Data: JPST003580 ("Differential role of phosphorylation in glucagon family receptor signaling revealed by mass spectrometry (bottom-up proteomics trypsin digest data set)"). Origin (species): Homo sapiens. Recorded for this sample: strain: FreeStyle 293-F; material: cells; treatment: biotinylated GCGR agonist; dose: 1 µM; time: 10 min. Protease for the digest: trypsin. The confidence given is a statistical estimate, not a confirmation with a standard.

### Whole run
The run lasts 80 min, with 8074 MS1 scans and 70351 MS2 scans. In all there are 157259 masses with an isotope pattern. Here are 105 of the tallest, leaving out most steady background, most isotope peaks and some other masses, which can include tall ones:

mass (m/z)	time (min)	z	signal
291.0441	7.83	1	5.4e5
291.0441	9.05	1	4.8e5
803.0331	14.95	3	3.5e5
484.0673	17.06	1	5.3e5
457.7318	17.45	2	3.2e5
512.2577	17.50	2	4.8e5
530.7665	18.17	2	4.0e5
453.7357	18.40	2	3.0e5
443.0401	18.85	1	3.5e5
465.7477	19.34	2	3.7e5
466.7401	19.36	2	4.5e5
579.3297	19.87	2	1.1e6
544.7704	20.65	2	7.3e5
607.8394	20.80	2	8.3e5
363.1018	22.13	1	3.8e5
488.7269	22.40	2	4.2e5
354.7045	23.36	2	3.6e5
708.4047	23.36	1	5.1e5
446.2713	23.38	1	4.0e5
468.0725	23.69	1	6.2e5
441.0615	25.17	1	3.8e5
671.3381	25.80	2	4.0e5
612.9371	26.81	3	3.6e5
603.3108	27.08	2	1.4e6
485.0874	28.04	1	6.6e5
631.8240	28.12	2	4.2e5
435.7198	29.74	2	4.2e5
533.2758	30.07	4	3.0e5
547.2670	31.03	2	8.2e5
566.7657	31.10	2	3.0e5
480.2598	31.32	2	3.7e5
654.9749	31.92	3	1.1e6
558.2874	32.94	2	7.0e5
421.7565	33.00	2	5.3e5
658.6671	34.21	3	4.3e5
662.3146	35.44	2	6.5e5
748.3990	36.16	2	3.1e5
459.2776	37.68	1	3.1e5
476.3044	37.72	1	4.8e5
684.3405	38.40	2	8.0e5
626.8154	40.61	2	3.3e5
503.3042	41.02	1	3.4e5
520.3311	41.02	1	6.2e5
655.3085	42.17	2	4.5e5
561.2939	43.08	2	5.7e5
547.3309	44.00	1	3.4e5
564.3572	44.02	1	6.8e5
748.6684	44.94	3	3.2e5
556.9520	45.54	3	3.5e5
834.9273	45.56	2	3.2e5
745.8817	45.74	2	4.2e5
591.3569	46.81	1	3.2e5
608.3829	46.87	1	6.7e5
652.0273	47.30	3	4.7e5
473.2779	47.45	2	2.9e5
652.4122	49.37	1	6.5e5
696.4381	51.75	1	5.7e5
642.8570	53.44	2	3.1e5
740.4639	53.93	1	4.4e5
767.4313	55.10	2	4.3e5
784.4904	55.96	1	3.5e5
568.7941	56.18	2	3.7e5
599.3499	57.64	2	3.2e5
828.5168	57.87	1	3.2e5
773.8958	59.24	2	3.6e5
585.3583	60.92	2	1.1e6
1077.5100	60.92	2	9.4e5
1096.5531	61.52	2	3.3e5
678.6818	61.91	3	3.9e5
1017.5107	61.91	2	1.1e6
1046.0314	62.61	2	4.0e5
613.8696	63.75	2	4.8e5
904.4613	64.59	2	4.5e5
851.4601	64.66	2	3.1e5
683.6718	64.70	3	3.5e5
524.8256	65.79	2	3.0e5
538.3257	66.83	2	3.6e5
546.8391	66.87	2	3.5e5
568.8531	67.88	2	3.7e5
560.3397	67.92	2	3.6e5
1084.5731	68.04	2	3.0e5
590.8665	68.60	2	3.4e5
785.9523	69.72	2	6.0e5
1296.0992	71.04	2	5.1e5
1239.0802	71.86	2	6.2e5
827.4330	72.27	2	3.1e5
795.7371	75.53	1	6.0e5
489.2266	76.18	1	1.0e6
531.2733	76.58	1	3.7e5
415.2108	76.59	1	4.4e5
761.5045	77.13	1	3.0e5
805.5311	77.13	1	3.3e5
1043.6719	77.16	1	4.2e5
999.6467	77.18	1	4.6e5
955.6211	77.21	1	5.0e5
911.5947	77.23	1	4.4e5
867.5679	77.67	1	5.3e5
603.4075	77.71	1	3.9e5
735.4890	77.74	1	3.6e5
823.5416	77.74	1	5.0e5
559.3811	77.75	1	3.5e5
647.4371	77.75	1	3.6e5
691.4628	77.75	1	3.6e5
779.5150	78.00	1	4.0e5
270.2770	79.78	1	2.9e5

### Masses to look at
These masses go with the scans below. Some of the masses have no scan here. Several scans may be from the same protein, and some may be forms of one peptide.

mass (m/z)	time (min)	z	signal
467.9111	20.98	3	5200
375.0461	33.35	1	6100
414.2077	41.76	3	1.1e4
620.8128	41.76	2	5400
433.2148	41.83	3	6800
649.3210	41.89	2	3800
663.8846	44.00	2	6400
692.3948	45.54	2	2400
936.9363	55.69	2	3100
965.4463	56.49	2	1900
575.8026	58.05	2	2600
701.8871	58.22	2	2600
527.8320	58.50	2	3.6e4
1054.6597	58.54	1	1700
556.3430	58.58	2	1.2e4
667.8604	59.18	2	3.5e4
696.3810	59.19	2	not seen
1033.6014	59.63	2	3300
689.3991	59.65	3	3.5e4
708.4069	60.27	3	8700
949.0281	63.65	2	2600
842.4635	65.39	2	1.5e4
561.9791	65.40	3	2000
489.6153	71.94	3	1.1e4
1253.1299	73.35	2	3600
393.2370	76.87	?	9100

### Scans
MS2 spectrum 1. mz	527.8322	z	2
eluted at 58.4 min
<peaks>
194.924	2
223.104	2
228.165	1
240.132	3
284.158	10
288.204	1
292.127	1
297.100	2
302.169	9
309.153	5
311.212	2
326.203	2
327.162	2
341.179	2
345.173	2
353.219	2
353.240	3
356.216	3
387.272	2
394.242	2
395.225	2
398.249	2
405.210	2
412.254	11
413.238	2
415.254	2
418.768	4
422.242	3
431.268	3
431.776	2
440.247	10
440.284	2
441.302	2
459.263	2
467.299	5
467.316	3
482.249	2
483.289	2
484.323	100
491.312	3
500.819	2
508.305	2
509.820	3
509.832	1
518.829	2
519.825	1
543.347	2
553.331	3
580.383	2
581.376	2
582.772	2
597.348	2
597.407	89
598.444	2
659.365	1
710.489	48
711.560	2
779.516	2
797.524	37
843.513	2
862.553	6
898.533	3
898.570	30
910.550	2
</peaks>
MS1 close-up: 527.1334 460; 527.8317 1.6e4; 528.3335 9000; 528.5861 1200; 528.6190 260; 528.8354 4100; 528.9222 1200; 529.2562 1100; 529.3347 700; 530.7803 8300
Putative peptide: GVTSILPVLR
Confidence: 99%
Source protein: Stalled ribosome sensor GCN1 (GCN1, Q92616)
What each peak is:
  240.132 b(3)-H2O
  284.158 internal TSI-H2O
  288.204 y(2)
  302.169 internal TSI
  327.162 b(4)-H2O
  345.173 b(4)
  387.272 y(3)
  415.254 internal TSIL
  440.247 b(5)-H2O
  467.299 y(4)-NH3
  484.323 y(4)
  518.829 p-H2O++
  553.331 b(6)-H2O
  580.383 y(5)-NH3
  597.407 y(5)
  710.489 y(6)
  779.516 y(7)-H2O
  797.524 y(7)
  898.570 y(8)

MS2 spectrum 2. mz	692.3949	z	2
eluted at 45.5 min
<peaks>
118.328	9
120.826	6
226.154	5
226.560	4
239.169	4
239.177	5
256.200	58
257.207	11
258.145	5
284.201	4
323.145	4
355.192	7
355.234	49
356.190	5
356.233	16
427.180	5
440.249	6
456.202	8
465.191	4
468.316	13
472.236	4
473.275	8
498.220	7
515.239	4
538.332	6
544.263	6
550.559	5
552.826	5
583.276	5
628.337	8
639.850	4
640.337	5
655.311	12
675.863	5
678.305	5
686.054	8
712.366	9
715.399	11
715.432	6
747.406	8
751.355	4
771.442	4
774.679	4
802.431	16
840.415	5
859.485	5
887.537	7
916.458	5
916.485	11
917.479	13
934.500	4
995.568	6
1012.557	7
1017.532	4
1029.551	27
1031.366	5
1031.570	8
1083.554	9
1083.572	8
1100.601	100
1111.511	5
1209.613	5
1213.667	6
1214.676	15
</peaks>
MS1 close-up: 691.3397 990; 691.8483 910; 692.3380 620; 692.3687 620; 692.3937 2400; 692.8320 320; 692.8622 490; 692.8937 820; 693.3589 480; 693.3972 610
Putative peptide: (+57.02)-IIAINSELTQPK
Confidence: 85%
Other possibilities: something unlisted 15%
Source protein: Fatty acyl-CoA reductase 1 (FAR1, Q8WVX9)
What each peak is:
  226.154 y(2)-H2O
  256.200 a(2)
  284.201 b(2)
  355.192 y(3)-NH3
  355.234 b(3)
  440.249 internal LTQP
  468.316 b(4)
  473.275 y(4)
  715.399 y(6)
  802.431 y(7)
  916.485 y(8)
  1012.557 b(9)
  1029.551 y(9)
  1083.572 y(10)-NH3
  1100.601 y(10)
  1213.667 y(11)

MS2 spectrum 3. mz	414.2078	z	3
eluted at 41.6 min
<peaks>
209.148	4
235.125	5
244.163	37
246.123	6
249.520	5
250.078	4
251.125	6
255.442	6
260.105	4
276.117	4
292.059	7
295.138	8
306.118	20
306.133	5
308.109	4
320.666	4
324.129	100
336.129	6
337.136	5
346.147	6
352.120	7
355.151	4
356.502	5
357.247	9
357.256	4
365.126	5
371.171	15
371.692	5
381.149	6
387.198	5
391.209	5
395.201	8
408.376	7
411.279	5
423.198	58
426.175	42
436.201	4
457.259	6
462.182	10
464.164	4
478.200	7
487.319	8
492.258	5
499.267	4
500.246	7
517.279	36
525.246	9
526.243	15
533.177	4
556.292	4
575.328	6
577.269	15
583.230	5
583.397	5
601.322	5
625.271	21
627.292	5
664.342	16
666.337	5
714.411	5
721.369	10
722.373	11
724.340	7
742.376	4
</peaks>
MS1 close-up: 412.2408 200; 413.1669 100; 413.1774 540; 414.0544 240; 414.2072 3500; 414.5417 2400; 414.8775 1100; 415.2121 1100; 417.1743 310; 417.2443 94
Putative peptide: GEHVPGFC(+57.02)LPK
Confidence: 99%
Source protein: Stalled ribosome sensor GCN1 (GCN1, Q92616)
What each peak is:
  244.163 y(2)
  306.118 b(3)-H2O
  324.129 b(3)
  357.247 y(3)
  365.126 internal GFC(+57.02)
  371.171 internal C(+57.02)LP
  391.209 internal HVPG
  395.201 a(4)
  423.198 b(4)
  462.182 internal PGFC(+57.02)
  499.267 y(4)-H2O
  517.279 y(4)
  577.269 b(6)
  664.342 y(5)
  721.369 y(6)
  724.340 b(7)

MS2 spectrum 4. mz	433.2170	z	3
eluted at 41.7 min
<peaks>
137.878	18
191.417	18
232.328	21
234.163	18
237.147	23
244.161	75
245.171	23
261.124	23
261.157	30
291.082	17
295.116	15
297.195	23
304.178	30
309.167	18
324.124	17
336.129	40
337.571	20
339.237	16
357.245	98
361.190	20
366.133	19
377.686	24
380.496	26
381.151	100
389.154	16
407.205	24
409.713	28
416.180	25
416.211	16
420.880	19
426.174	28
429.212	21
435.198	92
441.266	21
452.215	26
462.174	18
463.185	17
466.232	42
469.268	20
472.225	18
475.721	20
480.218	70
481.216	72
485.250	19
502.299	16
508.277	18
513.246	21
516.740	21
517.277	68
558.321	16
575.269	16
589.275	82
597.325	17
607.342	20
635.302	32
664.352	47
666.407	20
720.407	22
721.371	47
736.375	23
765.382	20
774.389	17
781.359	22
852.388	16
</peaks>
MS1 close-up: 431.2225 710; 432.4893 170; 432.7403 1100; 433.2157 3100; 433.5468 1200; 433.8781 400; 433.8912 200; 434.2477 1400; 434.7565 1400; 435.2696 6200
Putative peptide: (+57.02)-GEHVPGFC(+57.02)LPK
Confidence: 40%
Other possibilities: GEH(+57.02)VPGFC(+57.02)LPK 30%; GE(+57.02)HVPGFC(+57.02)LPK 5%; something unlisted 25%
Too few site-determining ions to place the modification firmly.
Source protein: Stalled ribosome sensor GCN1 (GCN1, Q92616), if the peptide is right
What each peak is, assuming the first:
  244.161 y(2)
  339.237 y(3)-H2O
  357.245 y(3)
  361.190 y(6)++
  381.151 b(3)
  409.713 y(7)++
  480.218 b(4)
  517.277 y(4)
  664.352 y(5)
  721.371 y(6)
  781.359 b(7)

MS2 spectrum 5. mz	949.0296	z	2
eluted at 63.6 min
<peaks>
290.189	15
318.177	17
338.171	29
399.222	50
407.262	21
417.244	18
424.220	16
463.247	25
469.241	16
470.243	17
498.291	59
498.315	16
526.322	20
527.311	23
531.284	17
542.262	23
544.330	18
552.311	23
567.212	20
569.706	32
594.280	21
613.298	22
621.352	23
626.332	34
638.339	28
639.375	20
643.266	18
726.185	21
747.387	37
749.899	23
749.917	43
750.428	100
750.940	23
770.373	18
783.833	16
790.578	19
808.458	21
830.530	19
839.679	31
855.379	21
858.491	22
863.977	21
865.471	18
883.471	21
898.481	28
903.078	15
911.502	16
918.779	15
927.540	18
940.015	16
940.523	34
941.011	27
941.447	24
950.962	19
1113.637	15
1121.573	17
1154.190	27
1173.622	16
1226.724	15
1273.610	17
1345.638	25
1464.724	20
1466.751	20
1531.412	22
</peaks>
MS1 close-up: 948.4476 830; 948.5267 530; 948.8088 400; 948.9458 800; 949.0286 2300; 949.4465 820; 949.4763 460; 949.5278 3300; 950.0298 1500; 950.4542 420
Putative peptide: (+57.02)-ILDVASLEVLNEVNRR
Confidence: 40%
Other possibilities: something unlisted 60%
Source protein: Stalled ribosome sensor GCN1 (GCN1, Q92616), if the peptide is right
What each peak is:
  399.222 b(3)
  498.291 b(4)
  526.322 y(4)-H2O
  527.311 y(4)-NH3
  544.330 y(4)
  621.352 y(10)++
  638.339 b(6)-H2O
  749.917 y(13)++
  863.977 y(15)++
  883.471 y(7)-NH3
  898.481 b(8)
  940.015 p-H2O++
  940.523 p-NH3++

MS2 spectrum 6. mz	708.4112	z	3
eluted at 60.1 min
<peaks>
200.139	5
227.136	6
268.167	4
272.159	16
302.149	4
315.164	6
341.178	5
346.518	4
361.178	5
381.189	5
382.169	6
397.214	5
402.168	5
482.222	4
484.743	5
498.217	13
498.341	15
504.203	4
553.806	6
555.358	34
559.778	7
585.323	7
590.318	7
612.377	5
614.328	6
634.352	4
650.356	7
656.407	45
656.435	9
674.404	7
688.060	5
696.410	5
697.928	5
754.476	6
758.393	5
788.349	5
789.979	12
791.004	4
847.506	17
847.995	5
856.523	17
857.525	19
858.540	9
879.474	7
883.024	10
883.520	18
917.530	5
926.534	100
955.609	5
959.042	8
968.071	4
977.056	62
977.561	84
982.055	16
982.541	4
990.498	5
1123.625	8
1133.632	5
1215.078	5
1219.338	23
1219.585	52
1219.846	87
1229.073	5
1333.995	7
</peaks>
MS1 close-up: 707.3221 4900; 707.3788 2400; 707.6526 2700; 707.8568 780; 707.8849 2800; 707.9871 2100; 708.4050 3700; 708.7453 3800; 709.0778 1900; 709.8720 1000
Putative peptide: (+57.02)-LTSADALRPSVVSITGPLIR
Confidence: 75%
Other possibilities: something unlisted 25%
Source protein: Stalled ribosome sensor GCN1 (GCN1, Q92616), if the peptide is right
What each peak is:
  268.167 internal GPL
  272.159 b(2)
  341.178 b(3)-H2O
  498.341 y(4)
  555.358 y(5)
  634.352 b(12)++
  656.407 y(6)
  697.928 y(13)++
  754.476 y(14)++
  789.979 y(15)++
  847.506 y(16)++
  856.523 y(8)
  857.525 y(8) 13C
  883.024 y(17)++
  883.520 y(17)++ 13C
  917.530 y(18)-H2O++
  926.534 y(18)++
  955.609 y(9)
  968.071 y(19)-H2O++
  977.056 y(19)++
  977.561 y(19)++ 13C
  982.541 b(9)

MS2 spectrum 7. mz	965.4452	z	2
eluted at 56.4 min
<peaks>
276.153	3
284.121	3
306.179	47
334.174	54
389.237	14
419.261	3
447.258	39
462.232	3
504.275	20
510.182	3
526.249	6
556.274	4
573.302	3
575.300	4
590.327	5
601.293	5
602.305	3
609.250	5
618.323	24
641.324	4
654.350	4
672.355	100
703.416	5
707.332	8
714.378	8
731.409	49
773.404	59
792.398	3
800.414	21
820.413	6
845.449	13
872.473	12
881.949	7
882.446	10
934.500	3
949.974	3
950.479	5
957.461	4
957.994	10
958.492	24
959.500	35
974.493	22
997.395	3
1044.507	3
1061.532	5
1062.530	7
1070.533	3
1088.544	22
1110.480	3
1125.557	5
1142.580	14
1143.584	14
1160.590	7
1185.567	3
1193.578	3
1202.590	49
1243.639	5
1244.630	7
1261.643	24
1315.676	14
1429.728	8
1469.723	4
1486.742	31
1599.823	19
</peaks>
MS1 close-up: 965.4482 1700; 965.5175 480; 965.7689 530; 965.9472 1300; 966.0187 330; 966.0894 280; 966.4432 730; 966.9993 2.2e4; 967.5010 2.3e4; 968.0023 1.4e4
Putative peptide: (+57.02)-YSSDVQEMILSSATADR
Confidence: 40%
Other possibilities: something unlisted 60%
Source protein: Stalled ribosome sensor GCN1 (GCN1, Q92616), if the peptide is right
What each peak is:
  462.232 y(4)
  510.182 b(4)
  609.250 b(5)
  707.332 y(7)
  820.413 y(8)
  997.395 b(8)
  1110.480 b(9)
  1193.578 y(11)

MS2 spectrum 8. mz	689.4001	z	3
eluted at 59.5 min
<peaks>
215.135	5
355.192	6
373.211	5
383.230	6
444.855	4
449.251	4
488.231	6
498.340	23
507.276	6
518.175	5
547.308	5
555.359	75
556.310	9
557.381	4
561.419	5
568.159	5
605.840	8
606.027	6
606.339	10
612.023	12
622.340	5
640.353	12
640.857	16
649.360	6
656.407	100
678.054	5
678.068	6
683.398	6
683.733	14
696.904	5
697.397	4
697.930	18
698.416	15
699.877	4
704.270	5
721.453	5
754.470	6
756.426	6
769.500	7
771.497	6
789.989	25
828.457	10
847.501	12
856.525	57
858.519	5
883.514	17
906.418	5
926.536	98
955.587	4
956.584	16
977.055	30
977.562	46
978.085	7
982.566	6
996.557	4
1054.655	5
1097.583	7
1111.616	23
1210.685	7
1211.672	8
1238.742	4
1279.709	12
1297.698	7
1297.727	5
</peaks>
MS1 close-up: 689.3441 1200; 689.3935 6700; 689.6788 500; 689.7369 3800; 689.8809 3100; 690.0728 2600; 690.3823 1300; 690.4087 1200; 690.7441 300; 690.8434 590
Putative peptide: LTSADALRPSVVSITGPLIR
Confidence: 99%
Source protein: Stalled ribosome sensor GCN1 (GCN1, Q92616)
What each peak is:
  215.135 b(2)
  355.192 b(4)-H2O
  373.211 b(4)
  383.230 internal PSVV
  488.231 b(5)
  498.340 y(4)
  547.308 b(11)-H2O++
  555.359 y(5)
  556.310 b(11)++
  605.840 b(12)++
  606.339 b(12)++ 13C
  640.353 b(13)-H2O++
  640.857 b(13)-NH3++
  649.360 b(13)++
  656.407 y(6)
  683.398 p-H2O+++
  683.733 p-NH3+++
  696.904 b(14)-H2O++
  697.397 b(14)-NH3++
  697.930 y(13)++
  754.470 y(14)++
  756.426 b(15)++
  769.500 y(7)
  789.989 y(15)++
  828.457 b(8)
  847.501 y(16)++
  856.525 y(8)
  926.536 y(18)++
  955.587 y(9)
  977.055 y(19)++
  977.562 y(19)++ 13C
  1054.655 y(10)
  1111.616 b(11)
  1210.685 b(12)
  1238.742 y(12)
  1279.709 b(13)-H2O
  1297.698 b(13)

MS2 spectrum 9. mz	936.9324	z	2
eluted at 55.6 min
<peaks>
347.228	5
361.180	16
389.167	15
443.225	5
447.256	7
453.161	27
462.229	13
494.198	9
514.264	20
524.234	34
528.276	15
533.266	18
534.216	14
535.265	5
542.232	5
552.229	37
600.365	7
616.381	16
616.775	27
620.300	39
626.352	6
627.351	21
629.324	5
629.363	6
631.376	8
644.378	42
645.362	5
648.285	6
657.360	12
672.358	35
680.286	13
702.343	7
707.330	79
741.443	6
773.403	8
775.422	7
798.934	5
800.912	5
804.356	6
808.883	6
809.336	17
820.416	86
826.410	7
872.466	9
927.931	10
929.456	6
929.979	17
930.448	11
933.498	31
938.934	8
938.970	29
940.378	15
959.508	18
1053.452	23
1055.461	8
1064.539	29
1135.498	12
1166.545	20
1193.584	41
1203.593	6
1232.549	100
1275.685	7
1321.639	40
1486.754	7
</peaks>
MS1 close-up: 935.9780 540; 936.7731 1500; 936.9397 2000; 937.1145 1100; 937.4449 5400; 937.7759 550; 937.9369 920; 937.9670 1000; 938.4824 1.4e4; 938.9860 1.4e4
Putative peptide: YSSDVQEMILSSATADR
Confidence: 99%
Source protein: Stalled ribosome sensor GCN1 (GCN1, Q92616)
What each peak is:
  361.180 y(3)
  389.167 internal SSDV
  453.161 b(4)
  462.229 y(4)
  524.234 a(5)
  533.266 y(5)
  534.216 b(5)-H2O
  552.229 b(5)
  620.300 y(6)
  680.286 b(6)
  702.343 y(13)-NH3++
  707.330 y(7)
  809.336 b(7)
  820.416 y(8)
  927.931 p-H2O++
  933.498 y(9)
  940.378 b(8)
  1053.452 b(9)
  1064.539 y(10)
  1166.545 b(10)
  1193.584 y(11)
  1321.639 y(12)

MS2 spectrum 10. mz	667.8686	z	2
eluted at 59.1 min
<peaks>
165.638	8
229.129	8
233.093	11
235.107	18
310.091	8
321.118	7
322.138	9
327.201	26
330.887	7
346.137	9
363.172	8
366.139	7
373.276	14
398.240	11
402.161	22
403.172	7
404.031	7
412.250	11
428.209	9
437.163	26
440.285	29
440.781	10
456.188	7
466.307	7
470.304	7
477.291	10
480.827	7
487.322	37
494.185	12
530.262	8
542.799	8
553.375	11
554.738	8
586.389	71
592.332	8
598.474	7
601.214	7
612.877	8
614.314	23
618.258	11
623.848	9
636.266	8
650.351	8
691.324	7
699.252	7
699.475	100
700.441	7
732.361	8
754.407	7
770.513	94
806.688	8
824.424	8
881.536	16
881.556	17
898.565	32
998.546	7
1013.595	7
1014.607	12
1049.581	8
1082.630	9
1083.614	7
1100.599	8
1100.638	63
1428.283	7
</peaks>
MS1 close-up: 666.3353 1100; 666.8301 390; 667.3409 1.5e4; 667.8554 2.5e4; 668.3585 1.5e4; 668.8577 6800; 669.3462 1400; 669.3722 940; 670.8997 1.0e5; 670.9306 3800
Putative peptide: AYSDQAIVNLLK
Confidence: 99%
Source protein: Stalled ribosome sensor GCN1 (GCN1, Q92616)
What each peak is:
  235.107 b(2)
  322.138 b(3)
  327.201 internal IVN
  373.276 y(3)
  398.240 internal AIVN
  402.161 internal SDQA
  412.250 internal QAIV
  428.209 internal DQAI
  437.163 b(4)
  440.285 internal IVNL
  470.304 y(4)-NH3
  487.322 y(4)
  494.185 internal YSDQ
  586.389 y(5)
  618.258 b(6)-H2O
  623.848 y(11)-NH3++
  636.266 b(6)
  699.475 y(6)
  770.513 y(7)
  881.536 y(8)-NH3
  898.565 y(8)
  1013.595 y(9)
  1082.630 y(10)-H2O
  1083.614 y(10)-NH3
  1100.638 y(10)

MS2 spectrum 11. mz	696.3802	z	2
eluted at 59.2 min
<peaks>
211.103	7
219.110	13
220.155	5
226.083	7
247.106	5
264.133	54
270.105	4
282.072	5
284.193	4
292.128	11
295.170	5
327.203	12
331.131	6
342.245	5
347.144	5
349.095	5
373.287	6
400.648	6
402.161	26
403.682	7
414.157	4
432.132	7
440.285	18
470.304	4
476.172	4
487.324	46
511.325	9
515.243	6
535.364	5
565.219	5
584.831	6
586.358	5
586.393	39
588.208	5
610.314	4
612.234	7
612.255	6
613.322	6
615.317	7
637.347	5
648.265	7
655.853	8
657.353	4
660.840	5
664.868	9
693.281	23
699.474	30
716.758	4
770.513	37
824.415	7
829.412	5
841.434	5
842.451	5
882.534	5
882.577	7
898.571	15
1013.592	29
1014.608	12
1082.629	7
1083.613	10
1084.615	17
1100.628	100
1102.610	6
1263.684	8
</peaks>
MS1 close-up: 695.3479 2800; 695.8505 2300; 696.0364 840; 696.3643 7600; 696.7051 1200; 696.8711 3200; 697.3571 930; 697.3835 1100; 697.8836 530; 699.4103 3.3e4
Relative to scan 10, this peptide measures about 57.02 Da heavier. Shared peaks include that scan's y(4), y(5), y(6), y(7), y(8), y(9) and y(10). Shifted by that mass: scan 10's b(2) to 292.128, b(6) to 693.281.
Putative peptide: (+57.02)-AYSDQAIVNLLK
Confidence: 80%
Other possibilities: something unlisted 20%
Source protein: Stalled ribosome sensor GCN1 (GCN1, Q92616), if the peptide is right
What each peak is:
  264.133 a(2)
  292.128 b(2)
  327.203 internal IVN
  402.161 internal SDQA
  440.285 internal IVNL
  470.304 y(4)-NH3
  476.172 b(4)-H2O
  487.324 y(4)
  586.393 y(5)
  693.281 b(6)
  699.474 y(6)
  770.513 y(7)
  898.571 y(8)
  1013.592 y(9)
  1082.629 y(10)-H2O
  1083.613 y(10)-NH3
  1100.628 y(10)
  1263.684 y(11)

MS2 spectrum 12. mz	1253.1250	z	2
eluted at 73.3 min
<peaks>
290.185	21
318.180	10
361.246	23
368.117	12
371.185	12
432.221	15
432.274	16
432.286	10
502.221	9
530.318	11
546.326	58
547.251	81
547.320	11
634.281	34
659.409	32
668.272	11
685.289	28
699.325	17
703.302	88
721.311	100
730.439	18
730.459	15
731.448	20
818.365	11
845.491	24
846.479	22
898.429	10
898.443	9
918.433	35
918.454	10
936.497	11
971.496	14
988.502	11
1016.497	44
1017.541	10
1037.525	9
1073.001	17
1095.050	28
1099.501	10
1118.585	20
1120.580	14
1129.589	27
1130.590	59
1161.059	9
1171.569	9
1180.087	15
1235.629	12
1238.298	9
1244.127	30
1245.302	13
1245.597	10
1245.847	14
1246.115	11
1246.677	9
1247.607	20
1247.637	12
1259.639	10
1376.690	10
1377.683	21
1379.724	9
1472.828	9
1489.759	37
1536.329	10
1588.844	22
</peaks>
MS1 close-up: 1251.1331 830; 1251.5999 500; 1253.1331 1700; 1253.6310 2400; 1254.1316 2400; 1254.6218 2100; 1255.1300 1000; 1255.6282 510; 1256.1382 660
Putative peptide: (+57.02)-LFNDSSPVVLEESWDALNAITK
Confidence: 75%
Other possibilities: something unlisted 25%
Source protein: Stalled ribosome sensor GCN1 (GCN1, Q92616), if the peptide is right
What each peak is:
  290.185 a(2)
  318.180 b(2)
  361.246 y(3)
  432.221 b(3)
  432.286 y(4)
  546.326 y(5)
  547.251 b(4)
  634.281 b(5)
  659.409 y(6)
  703.302 b(6)-H2O
  721.311 b(6)
  730.439 y(7)
  818.365 b(7)
  936.497 y(17)++
  971.496 y(18)-NH3++
  1016.497 b(9)
  1037.525 y(19)++
  1118.585 y(10)
  1129.589 b(10)
  1244.127 p-H2O++
  1247.637 y(11)
  1376.690 y(12)
  1489.759 y(13)
  1588.844 y(14)

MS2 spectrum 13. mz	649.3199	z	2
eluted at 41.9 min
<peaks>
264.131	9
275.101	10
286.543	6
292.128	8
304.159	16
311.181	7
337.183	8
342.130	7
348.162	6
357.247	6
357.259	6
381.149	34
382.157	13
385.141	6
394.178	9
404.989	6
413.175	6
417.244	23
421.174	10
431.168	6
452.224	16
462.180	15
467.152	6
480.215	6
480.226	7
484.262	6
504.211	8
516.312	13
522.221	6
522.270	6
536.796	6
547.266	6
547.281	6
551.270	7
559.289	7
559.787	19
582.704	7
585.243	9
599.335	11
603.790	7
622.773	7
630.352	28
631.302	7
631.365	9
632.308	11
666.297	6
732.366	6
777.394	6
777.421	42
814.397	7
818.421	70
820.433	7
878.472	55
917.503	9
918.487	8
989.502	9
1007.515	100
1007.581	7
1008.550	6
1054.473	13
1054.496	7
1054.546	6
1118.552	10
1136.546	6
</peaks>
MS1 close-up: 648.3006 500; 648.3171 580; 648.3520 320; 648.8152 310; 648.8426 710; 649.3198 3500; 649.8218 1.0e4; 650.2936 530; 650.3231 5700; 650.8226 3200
Putative peptide: (+57.02)-GEHVPGFC(+57.02)LPK
Confidence: 45%
Other possibilities: GE(+57.02)HVPGFC(+57.02)LPK 10%; GEH(+57.02)VPGFC(+57.02)LPK 5%; something unlisted 40%
Too few site-determining ions to place the modification firmly.
Source protein: Stalled ribosome sensor GCN1 (GCN1, Q92616), if the peptide is right
What each peak is, assuming the first:
  357.247 y(3)
  381.149 b(3)
  452.224 a(4)
  480.215 b(4)
  818.421 y(7)
  917.503 y(8)
  1054.473 b(9)
  1054.546 y(9)

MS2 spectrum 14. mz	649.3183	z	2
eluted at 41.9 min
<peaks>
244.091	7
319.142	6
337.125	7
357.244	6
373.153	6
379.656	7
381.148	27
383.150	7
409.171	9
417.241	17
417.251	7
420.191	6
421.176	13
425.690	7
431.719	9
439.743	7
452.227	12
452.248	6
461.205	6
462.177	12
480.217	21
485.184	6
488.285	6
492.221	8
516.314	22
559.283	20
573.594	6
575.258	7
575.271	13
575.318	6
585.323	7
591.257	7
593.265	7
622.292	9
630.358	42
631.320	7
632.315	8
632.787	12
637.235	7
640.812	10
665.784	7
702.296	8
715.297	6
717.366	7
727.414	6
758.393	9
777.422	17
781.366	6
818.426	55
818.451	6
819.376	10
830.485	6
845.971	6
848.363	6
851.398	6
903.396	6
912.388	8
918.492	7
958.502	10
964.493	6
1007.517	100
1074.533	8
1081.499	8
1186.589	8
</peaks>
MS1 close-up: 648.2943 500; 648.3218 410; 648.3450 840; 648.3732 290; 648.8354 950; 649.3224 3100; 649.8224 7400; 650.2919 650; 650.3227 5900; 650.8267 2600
Putative peptide: (+57.02)-GEHVPGFC(+57.02)LPK
Confidence: 35%
Other possibilities: GEH(+57.02)VPGFC(+57.02)LPK 5%; something unlisted 60%
Too few site-determining ions to place the modification firmly.
Source protein: Stalled ribosome sensor GCN1 (GCN1, Q92616), if the peptide is right
What each peak is, assuming the first:
  244.091 b(2)
  357.244 y(3)
  381.148 b(3)
  480.217 b(4)
  640.812 p-NH3++
  781.366 b(7)
  818.426 y(7)

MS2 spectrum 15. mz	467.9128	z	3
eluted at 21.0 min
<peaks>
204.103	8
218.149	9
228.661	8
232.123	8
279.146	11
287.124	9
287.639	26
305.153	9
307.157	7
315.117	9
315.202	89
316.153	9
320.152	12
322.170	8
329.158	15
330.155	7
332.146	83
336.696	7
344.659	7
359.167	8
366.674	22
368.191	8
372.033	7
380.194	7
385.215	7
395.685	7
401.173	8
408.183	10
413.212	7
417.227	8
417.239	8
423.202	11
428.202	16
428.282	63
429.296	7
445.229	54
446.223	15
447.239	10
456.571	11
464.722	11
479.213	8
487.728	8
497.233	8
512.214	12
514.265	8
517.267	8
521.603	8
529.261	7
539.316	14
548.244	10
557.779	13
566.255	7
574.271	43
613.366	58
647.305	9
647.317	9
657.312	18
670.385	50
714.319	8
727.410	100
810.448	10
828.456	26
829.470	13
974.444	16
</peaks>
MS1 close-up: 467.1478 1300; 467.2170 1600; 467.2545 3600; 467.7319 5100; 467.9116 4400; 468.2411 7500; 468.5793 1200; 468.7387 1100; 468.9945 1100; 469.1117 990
Putative peptide: (+57.02)-HHIETGGGQLPAK
Confidence: 50%
Other possibilities: HH(+57.02)IETGGGQLPAK 15%; H(+57.02)HIETGGGQLPAK 10%; something unlisted 25%
Too few site-determining ions to place the modification firmly.
Source protein: Stalled ribosome sensor GCN1 (GCN1, Q92616), if the peptide is right
What each peak is, assuming the first:
  218.149 y(2)
  287.639 b(4)++
  315.202 y(3)
  329.158 b(5)-H2O++
  332.146 b(2)
  366.674 b(6)++
  380.194 internal HIE
  417.239 a(3)
  428.282 y(4)
  445.229 b(3)
  479.213 b(9)-NH3++
  487.728 b(9)++
  539.316 y(5)-NH3
  574.271 b(4)
  613.366 y(6)
  657.312 b(5)-H2O
  670.385 y(7)
  727.410 y(8)
  810.448 y(9)-H2O
  828.456 y(9)
  974.444 b(9)

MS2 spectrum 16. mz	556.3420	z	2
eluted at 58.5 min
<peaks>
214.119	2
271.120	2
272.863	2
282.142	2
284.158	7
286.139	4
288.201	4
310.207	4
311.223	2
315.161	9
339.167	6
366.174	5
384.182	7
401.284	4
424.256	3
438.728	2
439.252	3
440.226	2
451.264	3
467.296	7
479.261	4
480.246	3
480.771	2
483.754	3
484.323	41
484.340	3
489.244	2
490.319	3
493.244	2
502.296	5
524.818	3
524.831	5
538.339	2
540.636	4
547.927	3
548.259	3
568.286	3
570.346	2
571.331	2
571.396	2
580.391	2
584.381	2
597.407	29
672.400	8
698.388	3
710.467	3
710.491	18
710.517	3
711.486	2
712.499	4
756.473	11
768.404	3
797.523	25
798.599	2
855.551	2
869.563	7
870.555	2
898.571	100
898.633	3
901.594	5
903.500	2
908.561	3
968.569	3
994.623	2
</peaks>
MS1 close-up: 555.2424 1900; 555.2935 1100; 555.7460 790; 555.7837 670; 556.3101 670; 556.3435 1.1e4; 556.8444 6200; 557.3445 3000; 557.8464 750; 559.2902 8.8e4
Compared with scan 1, this peptide measures about 57.02 Da heavier. The peaks in common include scan 1's y(2), y(4), y(5), y(6), y(7) and y(8).
Putative peptide: (+57.02)-GVTSILPVLR
Confidence: 70%
Other possibilities: something unlisted 30%
Source protein: Stalled ribosome sensor GCN1 (GCN1, Q92616), if the peptide is right
What each peak is:
  214.119 b(2)
  288.201 y(2)
  467.296 y(4)-NH3
  484.323 y(4)
  490.319 y(9)-H2O++
  597.407 y(5)
  710.491 y(6)
  797.523 y(7)
  898.571 y(8)

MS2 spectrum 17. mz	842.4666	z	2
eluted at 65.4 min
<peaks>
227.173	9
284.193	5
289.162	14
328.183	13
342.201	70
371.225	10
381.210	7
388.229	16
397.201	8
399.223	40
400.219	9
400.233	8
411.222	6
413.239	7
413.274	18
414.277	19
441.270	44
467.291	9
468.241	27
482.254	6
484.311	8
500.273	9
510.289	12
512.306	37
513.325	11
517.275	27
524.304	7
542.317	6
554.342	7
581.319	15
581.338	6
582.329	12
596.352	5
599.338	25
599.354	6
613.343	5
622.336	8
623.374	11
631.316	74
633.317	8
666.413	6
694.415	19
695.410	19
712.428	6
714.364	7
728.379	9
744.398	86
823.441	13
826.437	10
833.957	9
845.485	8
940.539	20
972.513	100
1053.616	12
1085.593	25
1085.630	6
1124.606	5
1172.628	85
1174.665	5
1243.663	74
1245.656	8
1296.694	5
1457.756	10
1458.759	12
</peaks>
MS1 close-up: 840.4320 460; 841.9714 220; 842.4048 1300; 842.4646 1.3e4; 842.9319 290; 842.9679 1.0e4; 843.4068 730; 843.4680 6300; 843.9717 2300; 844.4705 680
Putative peptide: ILDVASLEVLNEVNR
Confidence: 99%
Source protein: Stalled ribosome sensor GCN1 (GCN1, Q92616)
What each peak is:
  227.173 b(2)
  289.162 y(2)
  328.183 internal LDV
  342.201 b(3)
  388.229 y(3)
  399.223 internal LDVA
  413.274 a(4)
  441.270 b(4)
  484.311 a(5)
  512.306 b(5)
  517.275 y(4)
  599.338 b(6)
  622.336 y(11)++
  631.316 y(5)
  694.415 b(7)-H2O
  712.428 b(7)
  744.398 y(6)
  826.437 y(7)-NH3
  833.957 p-NH3++
  940.539 b(9)
  972.513 y(8)
  1053.616 b(10)
  1085.593 y(9)
  1172.628 y(10)
  1243.663 y(11)
  1296.694 b(12)
  1457.756 y(13)
  1458.759 y(13) 13C

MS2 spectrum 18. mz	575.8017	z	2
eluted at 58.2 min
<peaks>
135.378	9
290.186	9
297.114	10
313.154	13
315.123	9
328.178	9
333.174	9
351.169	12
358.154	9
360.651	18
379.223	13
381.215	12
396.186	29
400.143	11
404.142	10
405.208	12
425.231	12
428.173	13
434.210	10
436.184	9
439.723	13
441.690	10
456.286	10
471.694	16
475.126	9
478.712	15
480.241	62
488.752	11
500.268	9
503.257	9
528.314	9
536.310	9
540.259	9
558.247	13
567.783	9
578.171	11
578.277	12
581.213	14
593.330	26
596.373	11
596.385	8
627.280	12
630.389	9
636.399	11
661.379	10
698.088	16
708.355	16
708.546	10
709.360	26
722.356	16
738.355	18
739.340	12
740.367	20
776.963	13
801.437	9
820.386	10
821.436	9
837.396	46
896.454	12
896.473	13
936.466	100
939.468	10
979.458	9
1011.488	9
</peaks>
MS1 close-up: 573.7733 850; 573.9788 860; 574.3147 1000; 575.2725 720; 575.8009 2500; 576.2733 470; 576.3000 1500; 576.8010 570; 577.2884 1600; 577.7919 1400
Putative peptide: TLVEDLFADK
Confidence: 99%
Source protein: U5 small nuclear ribonucleoprotein 200 kDa helicase (SNRNP200, O75643)
What each peak is:
  333.174 y(3)
  425.231 b(4)-H2O
  480.241 y(4)
  540.259 b(5)-H2O
  593.330 y(5)
  708.355 y(6)
  837.396 y(7)
  936.466 y(8)

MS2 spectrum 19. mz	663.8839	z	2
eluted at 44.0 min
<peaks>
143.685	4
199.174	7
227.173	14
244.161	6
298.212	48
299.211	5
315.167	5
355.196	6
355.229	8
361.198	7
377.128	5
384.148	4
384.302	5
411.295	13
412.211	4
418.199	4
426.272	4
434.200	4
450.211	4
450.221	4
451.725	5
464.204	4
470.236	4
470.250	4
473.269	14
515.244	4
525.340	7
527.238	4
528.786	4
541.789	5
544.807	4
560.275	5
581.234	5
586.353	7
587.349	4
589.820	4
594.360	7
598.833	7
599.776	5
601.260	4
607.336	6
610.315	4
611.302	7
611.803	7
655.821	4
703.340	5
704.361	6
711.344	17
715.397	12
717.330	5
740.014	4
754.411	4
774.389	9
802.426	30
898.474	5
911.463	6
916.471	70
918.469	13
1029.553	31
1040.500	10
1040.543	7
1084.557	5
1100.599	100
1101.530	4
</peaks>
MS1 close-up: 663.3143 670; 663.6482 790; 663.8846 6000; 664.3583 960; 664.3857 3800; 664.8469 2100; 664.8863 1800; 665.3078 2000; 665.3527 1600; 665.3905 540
Against scan 2, this peptide measures about 57.02 Da lighter. Shared peaks include that scan's y(4), y(6), y(7), y(8), y(9) and y(10). Moved by the same mass: scan 2's b(2) to 227.173, b(3) to 298.212, b(4) to 411.295.
Putative peptide: IIAINSELTQPK
Confidence: 99%
Source protein: Fatty acyl-CoA reductase 1 (FAR1, Q8WVX9)
What each peak is:
  227.173 b(2)
  244.161 y(2)
  298.212 b(3)
  315.167 internal INS
  355.196 y(3)-NH3
  411.295 b(4)
  450.221 y(8)-NH3++
  473.269 y(4)
  525.340 b(5)
  541.789 y(10)-H2O++
  586.353 y(5)
  594.360 b(6)-H2O
  598.833 y(11)-NH3++
  607.336 y(11)++
  715.397 y(6)
  802.426 y(7)
  916.471 y(8)
  1029.553 y(9)
  1100.599 y(10)

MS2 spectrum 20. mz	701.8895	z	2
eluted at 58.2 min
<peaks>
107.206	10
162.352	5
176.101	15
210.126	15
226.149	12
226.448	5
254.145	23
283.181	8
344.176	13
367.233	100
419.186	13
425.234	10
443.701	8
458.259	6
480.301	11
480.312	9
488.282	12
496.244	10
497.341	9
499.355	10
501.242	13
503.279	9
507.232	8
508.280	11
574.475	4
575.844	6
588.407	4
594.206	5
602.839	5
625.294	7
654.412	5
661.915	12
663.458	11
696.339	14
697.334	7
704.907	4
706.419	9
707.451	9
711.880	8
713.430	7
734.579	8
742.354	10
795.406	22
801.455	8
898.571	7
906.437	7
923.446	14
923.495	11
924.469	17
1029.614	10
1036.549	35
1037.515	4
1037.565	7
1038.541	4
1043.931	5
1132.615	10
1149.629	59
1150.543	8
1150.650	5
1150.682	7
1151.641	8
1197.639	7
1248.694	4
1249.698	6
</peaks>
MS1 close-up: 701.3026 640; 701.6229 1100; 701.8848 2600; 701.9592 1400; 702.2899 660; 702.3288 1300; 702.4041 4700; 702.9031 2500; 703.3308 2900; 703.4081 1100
Putative peptide: unknown

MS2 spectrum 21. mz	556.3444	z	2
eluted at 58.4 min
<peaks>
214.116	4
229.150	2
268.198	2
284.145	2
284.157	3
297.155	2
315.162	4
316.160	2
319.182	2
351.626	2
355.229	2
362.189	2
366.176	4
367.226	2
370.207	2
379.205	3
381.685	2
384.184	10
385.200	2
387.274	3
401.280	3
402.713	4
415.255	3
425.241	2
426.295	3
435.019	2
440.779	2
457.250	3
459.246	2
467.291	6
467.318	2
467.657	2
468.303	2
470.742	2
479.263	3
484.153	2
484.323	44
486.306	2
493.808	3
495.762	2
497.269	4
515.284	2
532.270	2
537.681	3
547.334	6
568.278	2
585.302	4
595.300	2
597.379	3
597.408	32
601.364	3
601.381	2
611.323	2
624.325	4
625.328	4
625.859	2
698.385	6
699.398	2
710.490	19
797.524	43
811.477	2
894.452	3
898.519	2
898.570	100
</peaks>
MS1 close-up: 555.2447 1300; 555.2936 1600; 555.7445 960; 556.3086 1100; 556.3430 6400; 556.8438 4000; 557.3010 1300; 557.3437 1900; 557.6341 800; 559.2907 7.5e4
Against scan 1, this peptide measures about 57.02 Da heavier. The peaks in common include scan 1's y(3), y(4), y(5), y(6), y(7) and y(8).
Putative peptide: (+57.02)-GVTSILPVLR
Confidence: 65%
Other possibilities: something unlisted 35%
Source protein: Stalled ribosome sensor GCN1 (GCN1, Q92616), if the peptide is right
What each peak is:
  214.116 b(2)
  297.155 b(3)-H2O
  315.162 b(3)
  384.184 b(4)-H2O
  387.274 y(3)
  415.255 internal TSIL
  440.779 y(8)-H2O++
  467.291 y(4)-NH3
  484.323 y(4)
  497.269 b(5)-H2O
  515.284 b(5)
  547.334 p-H2O++
  597.408 y(5)
  710.490 y(6)
  797.524 y(7)
  898.570 y(8)

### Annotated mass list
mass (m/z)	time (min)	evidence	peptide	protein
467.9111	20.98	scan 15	(+57.02)-HHIETGGGQLPAK (uncertain)	GCN1, if the peptide is right
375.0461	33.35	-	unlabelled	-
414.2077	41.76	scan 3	GEHVPGFC(+57.02)LPK	GCN1
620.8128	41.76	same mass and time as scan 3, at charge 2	GEHVPGFC(+57.02)LPK	GCN1
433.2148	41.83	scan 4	(+57.02)-GEHVPGFC(+57.02)LPK (only a guess)	GCN1, if the peptide is right
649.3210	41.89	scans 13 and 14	(+57.02)-GEHVPGFC(+57.02)LPK (only a guess)	GCN1, if the peptide is right
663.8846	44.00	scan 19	IIAINSELTQPK	FAR1
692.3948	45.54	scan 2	(+57.02)-IIAINSELTQPK	FAR1
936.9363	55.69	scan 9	YSSDVQEMILSSATADR	GCN1
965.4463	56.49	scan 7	(+57.02)-YSSDVQEMILSSATADR (only a guess)	GCN1, if the peptide is right
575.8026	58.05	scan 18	TLVEDLFADK	SNRNP200
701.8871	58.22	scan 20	unlabelled	-
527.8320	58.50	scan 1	GVTSILPVLR	GCN1
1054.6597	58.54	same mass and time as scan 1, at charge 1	GVTSILPVLR	GCN1
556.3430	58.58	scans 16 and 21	(+57.02)-GVTSILPVLR (uncertain)	GCN1, if the peptide is right
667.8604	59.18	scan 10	AYSDQAIVNLLK	GCN1
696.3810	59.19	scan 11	(+57.02)-AYSDQAIVNLLK (uncertain)	GCN1, if the peptide is right
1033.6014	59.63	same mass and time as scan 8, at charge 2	LTSADALRPSVVSITGPLIR	GCN1
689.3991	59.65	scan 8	LTSADALRPSVVSITGPLIR	GCN1
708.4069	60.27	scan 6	(+57.02)-LTSADALRPSVVSITGPLIR (uncertain)	GCN1, if the peptide is right
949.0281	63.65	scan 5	(+57.02)-ILDVASLEVLNEVNRR (only a guess)	GCN1, if the peptide is right
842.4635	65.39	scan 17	ILDVASLEVLNEVNR	GCN1
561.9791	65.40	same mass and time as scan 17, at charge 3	ILDVASLEVLNEVNR	GCN1
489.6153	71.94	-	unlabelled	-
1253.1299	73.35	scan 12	(+57.02)-LFNDSSPVVLEESWDALNAITK (uncertain)	GCN1, if the peptide is right
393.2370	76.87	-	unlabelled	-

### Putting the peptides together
- Scans 1, 3, 8, 9, 10 and 17: 6 peptides of Stalled ribosome sensor GCN1 (GCN1, Q92616). These scans cover residues 2248-2258, 2260-2269, 2293-2312, 2505-2521, 2610-2621 and 2635-2649 of its 2671 residues. Scans 4, 5, 6, 7, 11, 12, 13, 14, 15, 16 and 21 may belong here too.